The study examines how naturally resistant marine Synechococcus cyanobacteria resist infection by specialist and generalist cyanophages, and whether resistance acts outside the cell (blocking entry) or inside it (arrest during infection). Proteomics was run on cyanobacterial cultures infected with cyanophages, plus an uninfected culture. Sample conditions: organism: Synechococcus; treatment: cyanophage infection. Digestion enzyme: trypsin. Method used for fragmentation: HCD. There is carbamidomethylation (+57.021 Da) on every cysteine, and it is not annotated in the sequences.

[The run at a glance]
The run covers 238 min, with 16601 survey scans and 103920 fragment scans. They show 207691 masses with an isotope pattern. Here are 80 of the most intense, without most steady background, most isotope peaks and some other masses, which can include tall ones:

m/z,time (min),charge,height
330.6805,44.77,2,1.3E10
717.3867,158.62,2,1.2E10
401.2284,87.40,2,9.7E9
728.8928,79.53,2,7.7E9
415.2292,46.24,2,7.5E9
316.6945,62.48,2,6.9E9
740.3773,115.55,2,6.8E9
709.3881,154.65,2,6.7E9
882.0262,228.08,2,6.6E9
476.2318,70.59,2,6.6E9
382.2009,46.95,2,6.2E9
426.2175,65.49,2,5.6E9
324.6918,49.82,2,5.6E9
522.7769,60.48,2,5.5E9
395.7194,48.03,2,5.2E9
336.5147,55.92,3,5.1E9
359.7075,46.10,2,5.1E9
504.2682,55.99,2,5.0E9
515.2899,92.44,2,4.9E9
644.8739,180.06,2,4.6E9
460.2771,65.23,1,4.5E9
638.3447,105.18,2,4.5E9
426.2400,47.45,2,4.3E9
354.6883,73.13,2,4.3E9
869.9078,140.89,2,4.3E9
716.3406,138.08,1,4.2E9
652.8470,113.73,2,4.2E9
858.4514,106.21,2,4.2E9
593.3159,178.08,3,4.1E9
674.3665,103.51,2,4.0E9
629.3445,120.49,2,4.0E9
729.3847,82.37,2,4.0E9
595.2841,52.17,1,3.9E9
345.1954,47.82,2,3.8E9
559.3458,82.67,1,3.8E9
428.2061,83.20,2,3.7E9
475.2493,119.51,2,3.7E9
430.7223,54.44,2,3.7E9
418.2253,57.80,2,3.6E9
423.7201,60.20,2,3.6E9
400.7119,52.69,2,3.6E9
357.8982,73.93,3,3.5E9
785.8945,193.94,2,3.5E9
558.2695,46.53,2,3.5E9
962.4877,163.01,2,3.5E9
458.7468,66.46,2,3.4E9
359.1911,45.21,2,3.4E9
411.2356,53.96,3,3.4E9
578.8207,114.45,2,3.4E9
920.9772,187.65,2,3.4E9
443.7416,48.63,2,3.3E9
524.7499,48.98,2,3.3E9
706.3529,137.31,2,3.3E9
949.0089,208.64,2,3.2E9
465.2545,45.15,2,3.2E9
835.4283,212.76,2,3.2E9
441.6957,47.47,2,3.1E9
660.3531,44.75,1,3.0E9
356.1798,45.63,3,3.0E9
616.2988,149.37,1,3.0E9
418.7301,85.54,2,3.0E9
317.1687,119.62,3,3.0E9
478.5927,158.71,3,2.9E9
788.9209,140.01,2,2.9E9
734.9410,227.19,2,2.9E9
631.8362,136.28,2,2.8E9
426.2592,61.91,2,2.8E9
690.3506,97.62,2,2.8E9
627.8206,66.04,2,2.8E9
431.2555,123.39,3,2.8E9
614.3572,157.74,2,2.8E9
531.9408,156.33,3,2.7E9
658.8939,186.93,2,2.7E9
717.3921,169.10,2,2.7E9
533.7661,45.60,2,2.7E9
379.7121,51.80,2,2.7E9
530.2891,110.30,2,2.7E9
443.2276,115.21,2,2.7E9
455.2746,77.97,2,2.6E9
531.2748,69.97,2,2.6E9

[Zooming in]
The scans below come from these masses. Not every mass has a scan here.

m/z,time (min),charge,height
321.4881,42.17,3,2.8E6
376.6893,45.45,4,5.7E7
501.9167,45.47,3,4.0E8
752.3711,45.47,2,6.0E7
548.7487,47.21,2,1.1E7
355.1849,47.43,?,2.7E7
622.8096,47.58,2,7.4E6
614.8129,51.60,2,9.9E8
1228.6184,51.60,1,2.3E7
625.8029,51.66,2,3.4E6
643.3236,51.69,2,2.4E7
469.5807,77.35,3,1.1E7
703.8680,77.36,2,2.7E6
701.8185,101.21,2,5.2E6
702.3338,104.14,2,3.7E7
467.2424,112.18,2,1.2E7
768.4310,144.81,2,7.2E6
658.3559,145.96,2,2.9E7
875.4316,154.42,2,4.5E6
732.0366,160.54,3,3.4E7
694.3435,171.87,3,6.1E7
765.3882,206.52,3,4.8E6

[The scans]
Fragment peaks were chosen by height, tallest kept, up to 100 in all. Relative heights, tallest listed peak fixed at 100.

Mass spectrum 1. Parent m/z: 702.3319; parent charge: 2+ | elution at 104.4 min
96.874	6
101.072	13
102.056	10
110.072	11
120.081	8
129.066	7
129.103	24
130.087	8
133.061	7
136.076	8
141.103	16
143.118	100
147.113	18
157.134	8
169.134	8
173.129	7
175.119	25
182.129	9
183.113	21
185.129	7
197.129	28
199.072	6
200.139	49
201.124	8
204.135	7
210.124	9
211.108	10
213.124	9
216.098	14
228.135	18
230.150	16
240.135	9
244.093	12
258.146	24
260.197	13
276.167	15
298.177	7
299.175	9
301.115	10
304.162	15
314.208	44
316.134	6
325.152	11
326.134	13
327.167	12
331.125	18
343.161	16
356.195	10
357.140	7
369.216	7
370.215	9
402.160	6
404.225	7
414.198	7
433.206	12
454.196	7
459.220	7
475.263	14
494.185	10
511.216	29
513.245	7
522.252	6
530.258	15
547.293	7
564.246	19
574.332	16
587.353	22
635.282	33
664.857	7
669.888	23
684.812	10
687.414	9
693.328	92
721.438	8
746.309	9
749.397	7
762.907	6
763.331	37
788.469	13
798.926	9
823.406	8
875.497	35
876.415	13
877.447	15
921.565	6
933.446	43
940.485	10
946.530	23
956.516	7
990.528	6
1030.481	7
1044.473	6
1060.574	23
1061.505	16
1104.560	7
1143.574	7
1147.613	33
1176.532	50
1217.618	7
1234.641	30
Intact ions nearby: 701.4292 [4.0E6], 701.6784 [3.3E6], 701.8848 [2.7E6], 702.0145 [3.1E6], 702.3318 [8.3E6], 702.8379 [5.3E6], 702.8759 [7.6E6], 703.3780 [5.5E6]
Fragment assignments: y1 +R = 175.119, y2 +E = 304.162, y3 +E = 433.206, y4 +M = 564.246, y5 +A = 635.282, y8 +GLQ = 933.446, y9 +Q = 1061.505, y10 +D = 1176.532, b2 +QV = 228.135, b3 +D = 343.161, y6-NH3 = 746.309, y9-NH3 = 1044.473, y9-H2O²⁺ = 522.252, b2-H2O = 210.124, b2-NH3 = 211.108, b3-H2O = 325.152, b3-NH3 = 326.134, b4-NH3 = 454.196, b5-NH3 = 511.216, a1 = 101.072, a2 = 200.139, precursor-H2O²⁺ = 693.328, int(DQG) = 301.115, int(DQGL) = 414.198, imm(E) = 102.056
Best candidate: QVDQGLQAMEER (very high, 99%)

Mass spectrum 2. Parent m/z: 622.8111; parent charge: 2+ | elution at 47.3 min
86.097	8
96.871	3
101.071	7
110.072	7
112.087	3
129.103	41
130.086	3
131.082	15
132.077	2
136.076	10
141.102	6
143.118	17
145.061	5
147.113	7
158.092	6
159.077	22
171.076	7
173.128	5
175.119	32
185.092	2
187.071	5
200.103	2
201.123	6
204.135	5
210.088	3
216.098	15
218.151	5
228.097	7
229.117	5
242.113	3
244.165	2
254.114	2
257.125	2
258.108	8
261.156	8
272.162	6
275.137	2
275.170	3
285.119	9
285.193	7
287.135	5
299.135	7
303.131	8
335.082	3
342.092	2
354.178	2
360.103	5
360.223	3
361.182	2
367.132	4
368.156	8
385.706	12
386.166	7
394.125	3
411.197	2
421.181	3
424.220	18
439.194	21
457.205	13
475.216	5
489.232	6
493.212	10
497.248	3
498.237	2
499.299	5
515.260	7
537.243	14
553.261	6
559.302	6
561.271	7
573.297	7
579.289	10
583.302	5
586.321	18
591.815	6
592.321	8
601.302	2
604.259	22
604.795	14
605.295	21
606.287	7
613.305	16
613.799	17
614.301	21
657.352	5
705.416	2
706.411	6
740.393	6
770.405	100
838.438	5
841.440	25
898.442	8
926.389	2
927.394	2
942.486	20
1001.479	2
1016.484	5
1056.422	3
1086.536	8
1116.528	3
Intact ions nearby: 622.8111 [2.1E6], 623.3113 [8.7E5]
Fragment assignments: y1 +K = 147.113, y2 +A = 218.151, y4 +AA = 360.223, y6 +PE = 586.321, y7 +A = 657.352, y8 +P(ox) = 770.405, y8²⁺ = 385.706, y9 +A = 841.440, y10 +T = 942.486, y11²⁺ +S = 515.260, y12 +G = 1086.536, y13²⁺ +A = 579.289, b2 +SA = 159.077, b3 +G = 216.098, b4 +S = 303.131, b6 +TA = 475.216, y1-H2O = 129.103, y1-NH3 = 130.086, y2-NH3 = 201.123, y3-NH3 = 272.162, b4-H2O = 285.119, b5-H2O = 386.166, b6-H2O = 457.205, a2 = 131.082, a4 = 275.137, precursor-H2O²⁺ = 613.799, precursor-NH3²⁺ = 614.301, int(GS) = 145.061, int(AP(ox)) = 185.092, int(P(ox)APEAA) = 553.261
Best candidate: SAGSTAP(ox)APEAAAK (high, 90%)

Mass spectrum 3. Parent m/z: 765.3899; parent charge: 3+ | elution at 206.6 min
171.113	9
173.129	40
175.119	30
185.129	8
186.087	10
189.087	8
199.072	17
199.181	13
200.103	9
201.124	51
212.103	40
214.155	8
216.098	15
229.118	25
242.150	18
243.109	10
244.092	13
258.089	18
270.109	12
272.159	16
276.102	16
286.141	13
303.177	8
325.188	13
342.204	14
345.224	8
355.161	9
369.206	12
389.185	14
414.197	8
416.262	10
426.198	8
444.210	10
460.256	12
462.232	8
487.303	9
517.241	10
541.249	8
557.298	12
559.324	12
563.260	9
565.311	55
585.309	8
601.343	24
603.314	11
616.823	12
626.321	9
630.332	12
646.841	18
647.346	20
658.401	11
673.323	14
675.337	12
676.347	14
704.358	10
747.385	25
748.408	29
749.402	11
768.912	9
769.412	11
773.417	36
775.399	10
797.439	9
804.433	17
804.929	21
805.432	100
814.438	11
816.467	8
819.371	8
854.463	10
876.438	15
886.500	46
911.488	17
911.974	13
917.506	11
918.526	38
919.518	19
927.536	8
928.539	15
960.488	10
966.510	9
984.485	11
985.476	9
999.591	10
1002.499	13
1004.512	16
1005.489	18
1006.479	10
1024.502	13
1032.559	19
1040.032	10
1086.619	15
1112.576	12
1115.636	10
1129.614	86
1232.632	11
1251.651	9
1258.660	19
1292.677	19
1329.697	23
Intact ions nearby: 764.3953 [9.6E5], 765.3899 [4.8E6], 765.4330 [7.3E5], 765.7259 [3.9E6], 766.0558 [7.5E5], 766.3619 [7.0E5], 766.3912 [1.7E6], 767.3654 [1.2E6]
Fragment assignments: y1 +R = 175.119, y2 +Q = 303.177, y3 +L = 416.262, y4 +A = 487.303, y5 +N = 601.343, y6 +F = 748.408, y7 +G = 805.432, y8 +L = 918.526, y9 +N = 1032.559, y10 +P = 1129.614, y10²⁺ = 565.311, y11 +Y = 1292.677, y11²⁺ = 646.841, b3 +GSM = 276.102, b4 +I = 389.185, b5 +Q = 517.241, b6 +I = 630.332, b10 = 1002.499, y10-NH3 = 1112.576, b3-H2O = 258.089, b10-H2O = 984.485, b10-NH3 = 985.476, int(IGD) = 286.141, int(PNL) = 325.188, int(QIGD) = 414.197, y11²⁺ M+1 = 647.346
Best candidate: GSMIQIGDTVYPNLGFNALQR (very high, 99%)

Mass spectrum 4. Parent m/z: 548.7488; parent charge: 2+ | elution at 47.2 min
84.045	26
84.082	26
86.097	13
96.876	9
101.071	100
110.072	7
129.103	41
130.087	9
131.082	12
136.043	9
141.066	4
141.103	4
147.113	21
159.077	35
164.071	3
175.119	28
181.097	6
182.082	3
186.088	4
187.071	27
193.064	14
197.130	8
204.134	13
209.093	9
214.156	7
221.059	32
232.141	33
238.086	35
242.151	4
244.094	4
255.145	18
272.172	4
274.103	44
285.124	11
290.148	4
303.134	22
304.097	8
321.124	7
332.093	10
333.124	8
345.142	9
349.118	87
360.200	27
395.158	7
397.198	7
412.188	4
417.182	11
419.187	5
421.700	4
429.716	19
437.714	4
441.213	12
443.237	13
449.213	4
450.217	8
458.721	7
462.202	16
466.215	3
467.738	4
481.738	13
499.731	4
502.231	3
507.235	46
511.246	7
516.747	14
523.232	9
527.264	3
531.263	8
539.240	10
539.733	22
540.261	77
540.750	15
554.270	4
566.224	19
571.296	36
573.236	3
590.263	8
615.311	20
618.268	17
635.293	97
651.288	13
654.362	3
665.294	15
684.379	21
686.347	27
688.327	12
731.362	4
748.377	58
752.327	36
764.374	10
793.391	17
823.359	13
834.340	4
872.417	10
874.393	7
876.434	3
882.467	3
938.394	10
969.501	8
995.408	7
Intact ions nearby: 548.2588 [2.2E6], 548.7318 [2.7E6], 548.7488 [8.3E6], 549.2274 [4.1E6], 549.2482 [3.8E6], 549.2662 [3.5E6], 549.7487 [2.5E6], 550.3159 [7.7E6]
Fragment assignments: y1 +R = 175.119, y2 +G = 232.141, y3 +Q = 360.200, y4 +M(ox) = 507.235, y5 +Q = 635.293, y6 +I = 748.377, y7 +Q = 876.434, b2 +M(diox)G = 221.059, b3 +Q = 349.118, b4 +I = 462.202, b5 +Q = 590.263, y4-CH4SO = 443.237, y5-CH4SO = 571.296, y5-NH3 = 618.268, y6-CH4SO = 684.379, y8-NH3²⁺ = 458.721, b3-NH3 = 332.093, b5-NH3 = 573.236, a1 = 136.043, a2 = 193.064, a3 = 321.124, precursor-CH4SO²⁺ = 516.747, int(M(ox)QG) = 333.124, imm(Q-NH3) = 84.045, imm(L/I) = 86.097, imm(Q) = 101.071
Best candidate: M(diox)GQIQM(ox)QGR (high, 85%)

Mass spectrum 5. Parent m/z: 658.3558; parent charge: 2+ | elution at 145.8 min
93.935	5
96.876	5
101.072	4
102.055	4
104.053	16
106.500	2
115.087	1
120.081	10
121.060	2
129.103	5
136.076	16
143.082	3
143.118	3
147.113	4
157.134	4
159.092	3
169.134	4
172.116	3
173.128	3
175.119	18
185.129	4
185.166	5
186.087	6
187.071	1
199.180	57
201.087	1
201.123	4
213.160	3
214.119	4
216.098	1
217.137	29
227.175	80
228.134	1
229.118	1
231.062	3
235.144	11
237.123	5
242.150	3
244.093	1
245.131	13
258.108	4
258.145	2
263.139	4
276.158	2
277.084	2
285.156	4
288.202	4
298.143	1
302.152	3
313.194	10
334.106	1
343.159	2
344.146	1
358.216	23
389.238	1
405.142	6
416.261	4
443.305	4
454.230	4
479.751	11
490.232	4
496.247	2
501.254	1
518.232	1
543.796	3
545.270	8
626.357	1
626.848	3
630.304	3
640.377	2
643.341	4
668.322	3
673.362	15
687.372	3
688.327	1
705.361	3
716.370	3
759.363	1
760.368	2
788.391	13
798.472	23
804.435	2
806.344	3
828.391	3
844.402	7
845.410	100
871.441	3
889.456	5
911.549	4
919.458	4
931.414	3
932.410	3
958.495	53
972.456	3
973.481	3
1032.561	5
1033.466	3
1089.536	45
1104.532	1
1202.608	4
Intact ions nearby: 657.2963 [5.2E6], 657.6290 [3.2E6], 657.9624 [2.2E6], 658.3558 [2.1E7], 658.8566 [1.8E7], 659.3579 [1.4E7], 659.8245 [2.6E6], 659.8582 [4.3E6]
Fragment assignments: y1 +R = 175.119, y2 +I = 288.202, y3 +Q = 416.261, y5 +QE = 673.362, y6 +D = 788.391, y7 +G = 845.410, y8 +L = 958.495, y8²⁺ = 479.751, y9 +M = 1089.536, y9²⁺ = 545.270, y10 +L = 1202.608, b2 +LL = 227.175, b3 +M = 358.216, b6 +LGD = 643.341, y7-NH3 = 828.391, a2 = 199.180, int(DQ-CO) = 216.098, int(LM-CO) = 217.137, int(QI) = 242.150, int(DQ) = 244.093, int(LM) = 245.131, int(QE) = 258.108, int(MLG) = 302.152, imm(Q) = 101.072, imm(E) = 102.055, imm(M) = 104.053
Best candidate: LLMLGDQEQIR (very high, 99%)

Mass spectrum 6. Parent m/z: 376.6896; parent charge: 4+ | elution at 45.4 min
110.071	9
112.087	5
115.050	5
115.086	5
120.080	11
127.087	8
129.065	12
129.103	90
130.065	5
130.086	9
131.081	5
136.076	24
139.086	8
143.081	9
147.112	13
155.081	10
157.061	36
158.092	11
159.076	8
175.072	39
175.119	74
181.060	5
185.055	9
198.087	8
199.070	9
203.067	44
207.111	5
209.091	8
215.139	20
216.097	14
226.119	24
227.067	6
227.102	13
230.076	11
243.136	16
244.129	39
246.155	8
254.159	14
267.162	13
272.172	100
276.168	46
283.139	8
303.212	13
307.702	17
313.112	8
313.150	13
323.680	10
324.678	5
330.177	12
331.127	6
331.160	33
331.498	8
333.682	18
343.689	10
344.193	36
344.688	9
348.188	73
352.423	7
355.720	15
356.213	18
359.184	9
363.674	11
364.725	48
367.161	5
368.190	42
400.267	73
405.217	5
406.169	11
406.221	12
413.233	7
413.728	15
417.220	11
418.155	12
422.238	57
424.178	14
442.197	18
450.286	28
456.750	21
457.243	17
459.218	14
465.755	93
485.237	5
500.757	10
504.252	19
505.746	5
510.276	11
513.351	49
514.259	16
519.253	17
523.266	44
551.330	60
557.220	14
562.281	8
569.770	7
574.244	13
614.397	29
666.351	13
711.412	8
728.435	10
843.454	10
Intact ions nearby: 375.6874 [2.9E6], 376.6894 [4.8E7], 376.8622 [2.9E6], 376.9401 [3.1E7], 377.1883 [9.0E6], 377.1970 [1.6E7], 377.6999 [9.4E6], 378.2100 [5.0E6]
Fragment assignments: y1 +R = 175.119, y2 +P = 272.172, y3 +K = 400.267, y4 +I = 513.351, y5 +T = 614.397, y5²⁺ = 307.702, y6 +N = 728.435, y6²⁺ = 364.725, y7²⁺ +D = 422.238, y8²⁺ +S = 465.755, y9²⁺ +D = 523.266, b2 +KD = 244.129, b3 +S = 331.160, b4 +Q = 459.218, b5 +D = 574.244, y1-NH3 = 158.092, y2-H2O = 254.159, y6-NH3 = 711.412, y6-H2O²⁺ = 355.720, y6-NH3²⁺ = 356.213, y7-H2O²⁺ = 413.233, y7-NH3²⁺ = 413.728, y8-H2O²⁺ = 456.750, y8-NH3²⁺ = 457.243, y9-H2O²⁺ = 514.259, b2-H2O = 226.119, b2-NH3 = 227.102, b3-H2O = 313.150, b4-NH3 = 442.197, b5-NH3 = 557.220, int(DS-CO) = 175.072, int(DS-H2O) = 185.055, int(SQ-H2O) = 198.087, int(DS) = 203.067, int(TI) = 215.139, int(SQ) = 216.097, int(DN) = 230.076, int(DSQ-H2O) = 313.112, int(DSQ) = 331.127, int(SQDS) = 418.155, imm(R-NH3) = 112.087
Best candidate: KDSQDSDNTIKPR (very high, 99%)

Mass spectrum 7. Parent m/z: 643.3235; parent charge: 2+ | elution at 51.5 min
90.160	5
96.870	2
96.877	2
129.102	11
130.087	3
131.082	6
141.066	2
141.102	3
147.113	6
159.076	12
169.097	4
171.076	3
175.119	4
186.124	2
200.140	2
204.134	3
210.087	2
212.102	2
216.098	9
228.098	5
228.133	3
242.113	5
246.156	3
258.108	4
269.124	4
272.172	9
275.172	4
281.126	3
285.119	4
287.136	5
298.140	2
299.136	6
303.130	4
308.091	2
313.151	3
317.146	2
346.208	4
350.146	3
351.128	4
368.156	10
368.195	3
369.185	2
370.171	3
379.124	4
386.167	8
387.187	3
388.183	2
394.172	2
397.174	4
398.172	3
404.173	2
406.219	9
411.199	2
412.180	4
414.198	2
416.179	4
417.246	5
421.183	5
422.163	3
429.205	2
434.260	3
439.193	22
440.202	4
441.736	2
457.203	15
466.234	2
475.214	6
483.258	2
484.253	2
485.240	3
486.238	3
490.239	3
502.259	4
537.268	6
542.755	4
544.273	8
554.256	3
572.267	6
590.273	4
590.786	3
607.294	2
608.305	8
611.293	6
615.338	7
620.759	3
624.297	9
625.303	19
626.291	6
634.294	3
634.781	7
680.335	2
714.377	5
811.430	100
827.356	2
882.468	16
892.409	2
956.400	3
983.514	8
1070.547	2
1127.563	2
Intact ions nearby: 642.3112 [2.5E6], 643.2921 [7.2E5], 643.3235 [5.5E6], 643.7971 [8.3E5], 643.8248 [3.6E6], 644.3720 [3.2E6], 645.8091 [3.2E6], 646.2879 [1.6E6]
Fragment assignments: nothing assigned
Best candidate: no reliable match

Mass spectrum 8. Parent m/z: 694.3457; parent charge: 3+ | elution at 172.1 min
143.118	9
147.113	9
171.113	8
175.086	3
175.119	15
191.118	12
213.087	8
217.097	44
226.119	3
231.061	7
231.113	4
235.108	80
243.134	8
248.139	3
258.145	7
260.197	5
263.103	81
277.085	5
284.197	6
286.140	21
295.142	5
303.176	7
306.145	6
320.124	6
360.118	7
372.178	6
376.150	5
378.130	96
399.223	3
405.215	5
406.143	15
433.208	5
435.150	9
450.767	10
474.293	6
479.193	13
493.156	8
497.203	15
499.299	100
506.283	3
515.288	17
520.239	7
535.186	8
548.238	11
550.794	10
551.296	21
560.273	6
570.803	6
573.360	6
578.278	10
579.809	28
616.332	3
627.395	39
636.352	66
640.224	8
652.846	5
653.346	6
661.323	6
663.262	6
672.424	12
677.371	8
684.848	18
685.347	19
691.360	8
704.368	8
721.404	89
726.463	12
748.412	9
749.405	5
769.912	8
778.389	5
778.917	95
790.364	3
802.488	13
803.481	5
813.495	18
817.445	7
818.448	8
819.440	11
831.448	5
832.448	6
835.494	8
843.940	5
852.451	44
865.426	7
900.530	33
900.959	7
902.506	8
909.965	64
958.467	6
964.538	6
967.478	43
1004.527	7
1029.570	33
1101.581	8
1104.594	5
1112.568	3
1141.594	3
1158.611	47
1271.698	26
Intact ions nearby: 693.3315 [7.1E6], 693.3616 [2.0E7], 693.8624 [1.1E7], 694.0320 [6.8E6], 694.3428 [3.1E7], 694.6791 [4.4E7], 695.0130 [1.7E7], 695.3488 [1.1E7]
Fragment assignments: y1 +R = 175.119, y2 +Q = 303.176, y4 +PV = 499.299, y5 +K = 627.395, y6 +V = 726.463, y7 +S = 813.495, y8 +S = 900.530, y8²⁺ = 450.767, y9 +E = 1029.570, y9²⁺ = 515.288, y10 +E = 1158.611, y10²⁺ = 579.809, y11 +L = 1271.698, y11²⁺ = 636.352, y13²⁺ +GL = 721.404, y14²⁺ +D = 778.917, y15²⁺ +F = 852.451, y16²⁺ +D = 909.965, y17²⁺ +D = 967.478, b2 +FD = 263.103, b3 +D = 378.130, b5 +FD = 640.224, y9-H2O²⁺ = 506.283, y10-NH3 = 1141.594, y10-H2O²⁺ = 570.803, y14-H2O²⁺ = 769.912, y15-NH3²⁺ = 843.940, y16-H2O²⁺ = 900.959, y17-H2O²⁺ = 958.467, b3-H2O = 360.118, a2 = 235.108, int(GL-CO) = 143.118, int(GL) = 171.113, int(DD) = 231.061, int(LE) = 243.134, int(GLL) = 284.197, int(DGL) = 286.140, int(FDG) = 320.124, int(LEE) = 372.178, int(DGLL) = 399.223, int(FDGL) = 433.208, int(DFDG) = 435.150, int(DDFD) = 493.156
Best candidate: FDDFDGLLEESSVKPVQR (very high, 99%)

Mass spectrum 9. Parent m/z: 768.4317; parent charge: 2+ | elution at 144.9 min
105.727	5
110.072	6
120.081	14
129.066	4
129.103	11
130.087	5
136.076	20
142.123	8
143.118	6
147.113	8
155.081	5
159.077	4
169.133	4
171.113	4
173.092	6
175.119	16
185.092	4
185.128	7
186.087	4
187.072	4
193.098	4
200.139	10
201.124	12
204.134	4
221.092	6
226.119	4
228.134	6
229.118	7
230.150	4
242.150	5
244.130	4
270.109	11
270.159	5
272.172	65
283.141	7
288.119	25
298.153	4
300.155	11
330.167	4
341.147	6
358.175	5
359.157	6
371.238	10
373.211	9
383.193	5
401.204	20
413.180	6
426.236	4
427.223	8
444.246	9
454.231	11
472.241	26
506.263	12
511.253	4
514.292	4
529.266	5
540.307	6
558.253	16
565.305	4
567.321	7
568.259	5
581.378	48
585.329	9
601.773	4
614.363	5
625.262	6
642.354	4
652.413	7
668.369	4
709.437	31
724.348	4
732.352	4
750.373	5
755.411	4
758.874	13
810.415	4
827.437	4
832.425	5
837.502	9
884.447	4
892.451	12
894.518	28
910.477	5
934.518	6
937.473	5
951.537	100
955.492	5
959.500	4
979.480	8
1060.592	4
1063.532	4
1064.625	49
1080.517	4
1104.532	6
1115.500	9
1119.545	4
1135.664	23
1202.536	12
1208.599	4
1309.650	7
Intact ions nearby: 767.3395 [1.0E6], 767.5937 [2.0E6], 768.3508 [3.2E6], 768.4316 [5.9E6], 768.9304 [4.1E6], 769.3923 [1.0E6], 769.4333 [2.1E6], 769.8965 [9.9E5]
Fragment assignments: y1 +R = 175.119, y2 +P = 272.172, y3 +V = 371.238, y5 +PL = 581.378, y6 +A = 652.413, y7 +G = 709.437, y8 +Q = 837.502, y9 +G = 894.518, y10 +G = 951.537, y11 +L = 1064.625, y12 +A = 1135.664, b2 +AT = 173.092, b3 +D = 288.119, b4 +L = 401.204, b5 +A = 472.241, b6 +L = 585.329, b7 +G = 642.354, b9 +GQ = 827.437, b10 +G = 884.447, b11 +A = 955.492, y10-NH3 = 934.518, b2-H2O = 155.081, b3-H2O = 270.109, b4-H2O = 383.193, b5-H2O = 454.231, b6-H2O = 567.321, b11-H2O = 937.473, a4 = 373.211, a5 = 444.246, int(GA) = 129.066, int(LG-CO) = 143.118, int(LG) = 171.113, int(LA) = 185.128, int(GQ) = 186.087, int(DL-CO) = 201.124, int(GAP) = 226.119, int(LGG) = 228.134, int(DL) = 229.118, int(ALG) = 242.150, int(DLA) = 300.155, int(TDL) = 330.167
Best candidate: ATDLALGGQGAPLVPR (very high, 99%)

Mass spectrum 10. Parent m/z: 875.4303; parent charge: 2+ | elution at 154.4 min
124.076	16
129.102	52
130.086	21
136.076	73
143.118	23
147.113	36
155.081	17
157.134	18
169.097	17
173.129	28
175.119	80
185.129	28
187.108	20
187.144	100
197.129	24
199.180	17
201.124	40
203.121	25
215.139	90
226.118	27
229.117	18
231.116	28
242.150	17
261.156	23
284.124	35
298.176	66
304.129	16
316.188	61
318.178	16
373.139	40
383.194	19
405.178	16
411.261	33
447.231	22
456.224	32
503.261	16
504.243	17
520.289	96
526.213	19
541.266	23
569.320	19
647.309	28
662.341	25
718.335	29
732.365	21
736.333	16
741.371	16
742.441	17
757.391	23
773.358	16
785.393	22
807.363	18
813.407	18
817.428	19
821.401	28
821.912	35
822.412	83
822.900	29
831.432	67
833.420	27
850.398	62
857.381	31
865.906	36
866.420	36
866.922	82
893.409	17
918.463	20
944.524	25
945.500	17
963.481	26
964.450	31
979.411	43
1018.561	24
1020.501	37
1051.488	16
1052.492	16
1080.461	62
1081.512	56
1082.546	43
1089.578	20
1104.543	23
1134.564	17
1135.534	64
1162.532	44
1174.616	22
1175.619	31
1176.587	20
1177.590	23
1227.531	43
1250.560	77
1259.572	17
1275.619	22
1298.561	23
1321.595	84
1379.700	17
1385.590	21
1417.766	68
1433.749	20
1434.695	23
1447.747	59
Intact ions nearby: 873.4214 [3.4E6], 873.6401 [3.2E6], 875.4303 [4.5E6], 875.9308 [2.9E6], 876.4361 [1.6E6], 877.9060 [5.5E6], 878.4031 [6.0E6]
Fragment assignments: y1 +K = 147.113, y6 = 662.341, y8 +GM = 850.398, y9 +I = 963.481, y10 +G = 1020.501, y11 +N(deam) = 1135.534, y12 +D = 1250.560, y13 +A = 1321.595, y14 +I = 1434.695, b2 +TL = 215.139, b3 +T = 316.188, y1-H2O = 129.102, y1-NH3 = 130.086, b2-H2O = 197.129, b3-H2O = 298.176, b4-H2O = 411.261, a2 = 187.144, precursor-H2O²⁺ = 866.420, precursor-NH3²⁺ = 866.922
Best candidate: TLTIADN(deam)GIGMTADEVK (very high, 99%)

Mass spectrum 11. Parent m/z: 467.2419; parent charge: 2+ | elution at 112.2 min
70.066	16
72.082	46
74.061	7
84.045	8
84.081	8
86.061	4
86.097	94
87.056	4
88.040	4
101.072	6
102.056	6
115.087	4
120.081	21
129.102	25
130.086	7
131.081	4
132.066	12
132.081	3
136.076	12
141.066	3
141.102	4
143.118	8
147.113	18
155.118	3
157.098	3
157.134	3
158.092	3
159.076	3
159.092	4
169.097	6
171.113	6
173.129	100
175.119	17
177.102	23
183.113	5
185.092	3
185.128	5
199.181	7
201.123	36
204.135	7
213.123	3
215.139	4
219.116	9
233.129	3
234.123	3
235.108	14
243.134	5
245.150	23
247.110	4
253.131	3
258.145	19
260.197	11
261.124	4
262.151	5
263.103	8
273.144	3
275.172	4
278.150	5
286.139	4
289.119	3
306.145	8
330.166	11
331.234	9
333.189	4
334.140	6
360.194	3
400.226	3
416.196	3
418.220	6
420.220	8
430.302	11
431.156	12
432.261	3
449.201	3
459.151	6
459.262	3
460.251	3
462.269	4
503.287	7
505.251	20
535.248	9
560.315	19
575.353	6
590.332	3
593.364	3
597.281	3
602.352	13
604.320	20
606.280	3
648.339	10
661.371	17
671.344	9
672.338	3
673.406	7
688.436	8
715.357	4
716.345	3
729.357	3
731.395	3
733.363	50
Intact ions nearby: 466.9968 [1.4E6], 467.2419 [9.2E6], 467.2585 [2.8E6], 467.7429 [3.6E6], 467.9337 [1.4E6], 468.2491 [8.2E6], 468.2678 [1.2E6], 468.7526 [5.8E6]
Fragment assignments: y1 +R = 175.119, y3 +GW = 418.220, y4 +S = 505.251, y4²⁺ = 253.131, y5 +V = 604.320, y6 +E = 733.363, b2 +SI = 201.123, b3 +E = 330.166, y1-NH3 = 158.092, y6-H2O = 715.357, b2-H2O = 183.113, a2 = 173.129, int(IE-CO) = 215.139, int(IE) = 243.134, imm(V) = 72.082, imm(E-H2O) = 84.045, imm(L/I) = 86.097, imm(E) = 102.056, imm(W) = 159.092
Best candidate: SIEVSGWR (high, 95%)

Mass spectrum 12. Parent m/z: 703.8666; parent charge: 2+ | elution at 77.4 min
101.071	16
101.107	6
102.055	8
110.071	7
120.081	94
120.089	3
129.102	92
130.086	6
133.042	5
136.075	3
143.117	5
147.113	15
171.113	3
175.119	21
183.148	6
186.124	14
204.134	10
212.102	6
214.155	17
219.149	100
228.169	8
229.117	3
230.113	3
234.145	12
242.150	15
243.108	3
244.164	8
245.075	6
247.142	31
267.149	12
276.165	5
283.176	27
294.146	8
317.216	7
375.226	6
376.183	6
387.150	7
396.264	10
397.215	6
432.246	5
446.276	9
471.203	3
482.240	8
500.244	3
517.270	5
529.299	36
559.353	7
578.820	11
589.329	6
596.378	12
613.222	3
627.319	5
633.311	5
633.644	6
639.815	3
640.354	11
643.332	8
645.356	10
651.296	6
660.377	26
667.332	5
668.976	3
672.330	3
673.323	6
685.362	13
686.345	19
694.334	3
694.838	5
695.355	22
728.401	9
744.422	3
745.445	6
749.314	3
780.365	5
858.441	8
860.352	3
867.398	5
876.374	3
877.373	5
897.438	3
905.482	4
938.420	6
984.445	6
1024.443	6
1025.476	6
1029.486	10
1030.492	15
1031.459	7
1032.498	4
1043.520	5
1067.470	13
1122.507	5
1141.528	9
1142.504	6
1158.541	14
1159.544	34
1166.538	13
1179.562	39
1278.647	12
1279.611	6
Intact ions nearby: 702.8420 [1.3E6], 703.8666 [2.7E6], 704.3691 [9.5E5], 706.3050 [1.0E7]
Fragment assignments: y1 +R = 175.119, y2 +T = 276.165, y4 +AV = 446.276, y5 +I = 559.353, y7 +SV = 745.445, y8 +C = 905.482, y11 +GGC = 1179.562, y12 +V = 1278.647, y12²⁺ = 639.815, b2 +KV = 228.169, b7 = 749.314, b10 +VIA = 1032.498, a1 = 101.107, precursor-NH3²⁺ = 695.355, imm(C(cam)) = 133.042
Best candidate: KVGGCCSVIAVTR (high, 90%)
Further peaks fit a co-eluting peptide: FVEGNSQNPGKID, 2+, precursor 702.84. Ions: b2 = 247.142, y3 = 375.226, b3 = 376.183, y4 = 432.246, y5 = 529.299, y11 = 1158.541

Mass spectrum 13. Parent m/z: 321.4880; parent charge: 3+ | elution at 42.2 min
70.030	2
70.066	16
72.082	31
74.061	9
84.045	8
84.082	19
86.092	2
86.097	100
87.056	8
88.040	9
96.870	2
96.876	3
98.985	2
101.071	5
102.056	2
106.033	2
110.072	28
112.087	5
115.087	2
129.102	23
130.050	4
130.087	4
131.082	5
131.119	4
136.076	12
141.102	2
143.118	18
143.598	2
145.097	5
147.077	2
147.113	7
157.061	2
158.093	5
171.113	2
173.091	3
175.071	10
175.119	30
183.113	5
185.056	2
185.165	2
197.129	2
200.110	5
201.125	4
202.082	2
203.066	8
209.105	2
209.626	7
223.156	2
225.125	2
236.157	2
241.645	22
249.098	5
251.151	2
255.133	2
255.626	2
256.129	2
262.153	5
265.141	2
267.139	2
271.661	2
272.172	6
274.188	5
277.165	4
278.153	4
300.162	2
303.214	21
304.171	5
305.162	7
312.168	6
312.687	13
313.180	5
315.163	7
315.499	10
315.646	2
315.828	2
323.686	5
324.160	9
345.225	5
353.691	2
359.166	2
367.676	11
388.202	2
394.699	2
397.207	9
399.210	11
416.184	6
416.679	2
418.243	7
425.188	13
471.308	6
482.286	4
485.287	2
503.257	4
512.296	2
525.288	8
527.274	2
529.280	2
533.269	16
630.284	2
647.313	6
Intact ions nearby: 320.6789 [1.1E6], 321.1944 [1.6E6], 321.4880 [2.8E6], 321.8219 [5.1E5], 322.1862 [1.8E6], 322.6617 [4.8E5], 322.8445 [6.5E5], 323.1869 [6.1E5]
Fragment assignments: y1 +R = 175.119, y2 +K = 303.214, y3 +D = 418.243, y3²⁺ = 209.626, y4 +N(deam) = 533.269, y4²⁺ = 267.139, y5 +N = 647.313, y5²⁺ = 324.160, y6²⁺ +S = 367.676, y7²⁺ +D = 425.188, y1-NH3 = 158.093, y2-NH3²⁺ = 143.598, y5-NH3 = 630.284, y5-NH3²⁺ = 315.646, y6-NH3²⁺ = 359.166, y7-H2O²⁺ = 416.184, y7-NH3²⁺ = 416.679, a2 = 201.125, imm(K-NH3) = 84.082, imm(L/I) = 86.097, imm(N) = 87.056, imm(D) = 88.040, imm(R-NH3) = 112.087
Best candidate: LDSNN(deam)DKR (very high, 99%)

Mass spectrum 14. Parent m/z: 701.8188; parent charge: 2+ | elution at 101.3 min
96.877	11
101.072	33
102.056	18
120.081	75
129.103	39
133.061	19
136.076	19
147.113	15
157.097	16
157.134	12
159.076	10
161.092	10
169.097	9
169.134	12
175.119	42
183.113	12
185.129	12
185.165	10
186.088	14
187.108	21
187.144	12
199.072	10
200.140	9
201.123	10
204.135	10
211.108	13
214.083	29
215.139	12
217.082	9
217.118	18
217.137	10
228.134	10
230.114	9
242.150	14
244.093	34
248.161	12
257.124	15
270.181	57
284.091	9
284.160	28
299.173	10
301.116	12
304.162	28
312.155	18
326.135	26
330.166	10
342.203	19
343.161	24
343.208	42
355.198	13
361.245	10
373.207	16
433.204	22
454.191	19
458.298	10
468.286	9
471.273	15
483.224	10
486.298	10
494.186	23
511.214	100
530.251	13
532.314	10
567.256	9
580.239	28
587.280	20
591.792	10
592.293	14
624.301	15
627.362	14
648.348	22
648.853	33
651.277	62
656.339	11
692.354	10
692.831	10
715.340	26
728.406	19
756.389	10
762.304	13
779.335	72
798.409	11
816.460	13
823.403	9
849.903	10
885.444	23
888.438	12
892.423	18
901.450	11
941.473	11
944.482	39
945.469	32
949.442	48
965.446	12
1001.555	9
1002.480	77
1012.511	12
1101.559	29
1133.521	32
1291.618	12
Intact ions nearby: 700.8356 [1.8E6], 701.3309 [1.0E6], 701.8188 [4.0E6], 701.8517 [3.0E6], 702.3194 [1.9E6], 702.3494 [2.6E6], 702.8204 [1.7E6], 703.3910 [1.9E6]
Against scan 1, this peptide measures about 1.03 Da lighter. The peaks in common include that scan's y1, y2 and y3.
Fragment assignments: y1 +R = 175.119, y2 +E = 304.162, y3 +E = 433.204, y4 +M(ox) = 580.239, y5 +A = 651.277, y6 +Q = 779.335, y7 +L = 892.423, y8 +G = 949.442, b2 +(pyro)-QV = 211.108, b3 +D = 326.135, b4 +Q = 454.191, b5 +G = 511.214, b6 +L = 624.301, b8 +QA = 823.403, y5-CH4SO = 587.280, y6-CH4SO = 715.340, y6-NH3 = 762.304, y8-CH4SO = 885.444, y9-H2O²⁺ = 530.251, b5-NH3 = 494.186, a2 = 183.113, int(QGL) = 299.173, int(DQG) = 301.116, int(VDQ) = 343.161, imm(Q) = 101.072, imm(E) = 102.056
Best candidate: (pyro)-QVDQGLQAM(ox)EER (very high, 99%)
Further peaks fit a co-eluting peptide: GVLMGGCTGVQPAR, 2+, precursor 701.85. Ions: b2 = 157.097, b3 = 270.181, y3 = 343.208, y6 = 627.362, y7 = 728.406, y8 = 888.438, y10 = 1002.480, y11 = 1133.521

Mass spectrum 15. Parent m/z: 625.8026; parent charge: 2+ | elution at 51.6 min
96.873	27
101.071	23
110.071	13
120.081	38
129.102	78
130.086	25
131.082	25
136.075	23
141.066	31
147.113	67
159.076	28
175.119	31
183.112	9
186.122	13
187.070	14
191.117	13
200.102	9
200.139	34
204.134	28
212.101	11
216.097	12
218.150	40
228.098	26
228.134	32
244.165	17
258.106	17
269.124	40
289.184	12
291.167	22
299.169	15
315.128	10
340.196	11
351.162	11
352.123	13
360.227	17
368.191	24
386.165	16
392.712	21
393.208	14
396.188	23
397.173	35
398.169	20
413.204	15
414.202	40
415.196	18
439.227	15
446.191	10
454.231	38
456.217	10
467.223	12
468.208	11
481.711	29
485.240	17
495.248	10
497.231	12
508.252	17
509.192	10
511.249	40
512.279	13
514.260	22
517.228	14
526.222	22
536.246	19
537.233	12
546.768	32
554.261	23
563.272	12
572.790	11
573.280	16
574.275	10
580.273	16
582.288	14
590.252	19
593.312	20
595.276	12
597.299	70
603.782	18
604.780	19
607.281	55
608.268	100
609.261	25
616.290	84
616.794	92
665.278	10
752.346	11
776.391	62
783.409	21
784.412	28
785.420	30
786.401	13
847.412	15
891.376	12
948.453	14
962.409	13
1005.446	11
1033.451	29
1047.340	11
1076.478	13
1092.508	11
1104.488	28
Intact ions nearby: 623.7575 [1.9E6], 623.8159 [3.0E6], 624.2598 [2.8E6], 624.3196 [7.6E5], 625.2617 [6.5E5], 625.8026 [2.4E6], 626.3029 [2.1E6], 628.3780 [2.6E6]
Against scan 2, this peptide measures about 5.98 Da heavier. Recurring here: that scan's b2, b3, y1, y2 and y4. Shifted by that mass, divided by the ion's charge: scan 2's y8 to 776.391, y9 to 847.412, y12 to 1092.508, y13²⁺ to 582.288.
Fragment assignments: y1 +K = 147.113, y2 +A = 218.150, y3 +A = 289.184, y4 +A = 360.227, y5 +E(na) = 511.249, y8 +PAP = 776.391, y9 +A = 847.412, y12 +GST = 1092.508, y12²⁺ = 546.768, y13²⁺ +A = 582.288, b2 +SA = 159.076, b3 +G = 216.097, b10 = 891.376, b11 +A = 962.409, b12 +A = 1033.451, b13 +A = 1104.488, y1-H2O = 129.102, y1-NH3 = 130.086, y2-H2O = 200.139, y13-H2O²⁺ = 573.280, b2-H2O = 141.066, b5-H2O = 386.165, b7-H2O = 554.261, a2 = 131.082, precursor-H2O²⁺ = 616.794
Best candidate: SAGSTAPAPEAAAK with a sodium ion in place of a proton (+21.982 Da) (unlocalised) (high, 90%)

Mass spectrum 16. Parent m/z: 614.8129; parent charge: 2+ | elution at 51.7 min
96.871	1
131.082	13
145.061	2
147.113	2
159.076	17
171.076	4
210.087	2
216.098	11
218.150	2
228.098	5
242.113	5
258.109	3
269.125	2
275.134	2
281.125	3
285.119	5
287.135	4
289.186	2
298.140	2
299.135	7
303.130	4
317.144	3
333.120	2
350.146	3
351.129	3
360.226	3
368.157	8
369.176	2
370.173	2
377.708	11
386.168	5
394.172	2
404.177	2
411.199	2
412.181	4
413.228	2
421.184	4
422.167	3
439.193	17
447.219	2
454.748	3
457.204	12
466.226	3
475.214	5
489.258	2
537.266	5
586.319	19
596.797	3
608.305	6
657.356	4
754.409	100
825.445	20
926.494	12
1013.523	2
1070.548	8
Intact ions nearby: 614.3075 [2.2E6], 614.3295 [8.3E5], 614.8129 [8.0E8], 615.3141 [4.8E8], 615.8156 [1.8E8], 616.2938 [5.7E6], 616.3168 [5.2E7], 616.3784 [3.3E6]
Compared with scan 2, the neutral mass is about 16.00 Da lighter. Shared peaks include scan 2's b3, b4, b6, y1, y2, y4, y6 and y7. Shifted by that mass, divided by the ion's charge: that scan's y8 to 754.409, y8²⁺ to 377.708, y9 to 825.445, y10 to 926.494, y12 to 1070.548.
Fragment assignments: y1 +K = 147.113, y2 +A = 218.150, y3 +A = 289.186, y4 +A = 360.226, y6 +PE = 586.319, y7 +A = 657.356, y8 +P = 754.409, y8²⁺ = 377.708, y9 +A = 825.445, y9²⁺ = 413.228, y10 +T = 926.494, y11 +S = 1013.523, y12 +G = 1070.548, b2 +SA = 159.076, b3 +G = 216.098, b4 +S = 303.130, b5 +T = 404.177, b6 +A = 475.214, y10-H2O²⁺ = 454.748, b4-H2O = 285.119, b5-H2O = 386.168, b6-H2O = 457.204, a2 = 131.082, a4 = 275.134, a6 = 447.219, int(GS) = 145.061, int(APE) = 298.140, int(AGST) = 317.144, int(APEA) = 369.176, int(PAPEA) = 466.226, int(PAPEAA) = 537.266
Best candidate: SAGSTAPAPEAAAK (very high, 99%)

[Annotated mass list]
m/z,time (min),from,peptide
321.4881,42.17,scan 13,LDSNN(deam)DKR
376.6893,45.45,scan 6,KDSQDSDNTIKPR
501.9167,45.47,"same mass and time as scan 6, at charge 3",KDSQDSDNTIKPR
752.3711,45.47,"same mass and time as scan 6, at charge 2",KDSQDSDNTIKPR
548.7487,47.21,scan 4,M(diox)GQIQM(ox)QGR
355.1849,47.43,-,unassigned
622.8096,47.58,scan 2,SAGSTAP(ox)APEAAAK
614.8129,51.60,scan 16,SAGSTAPAPEAAAK
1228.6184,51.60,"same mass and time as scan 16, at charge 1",SAGSTAPAPEAAAK
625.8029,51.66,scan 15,SAGSTAPAPEAAAK with a sodium ion in place of a proton (+21.982 Da); the site is not settled
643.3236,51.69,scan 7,unassigned
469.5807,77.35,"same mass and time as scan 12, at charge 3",KVGGCCSVIAVTR
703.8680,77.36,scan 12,KVGGCCSVIAVTR
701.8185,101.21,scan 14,(pyro)-QVDQGLQAM(ox)EER
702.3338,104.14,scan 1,QVDQGLQAMEER
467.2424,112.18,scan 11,SIEVSGWR
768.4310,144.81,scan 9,ATDLALGGQGAPLVPR
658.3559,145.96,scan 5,LLMLGDQEQIR
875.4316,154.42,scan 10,TLTIADN(deam)GIGMTADEVK
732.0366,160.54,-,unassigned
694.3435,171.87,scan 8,FDDFDGLLEESSVKPVQR
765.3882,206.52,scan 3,GSMIQIGDTVYPNLGFNALQR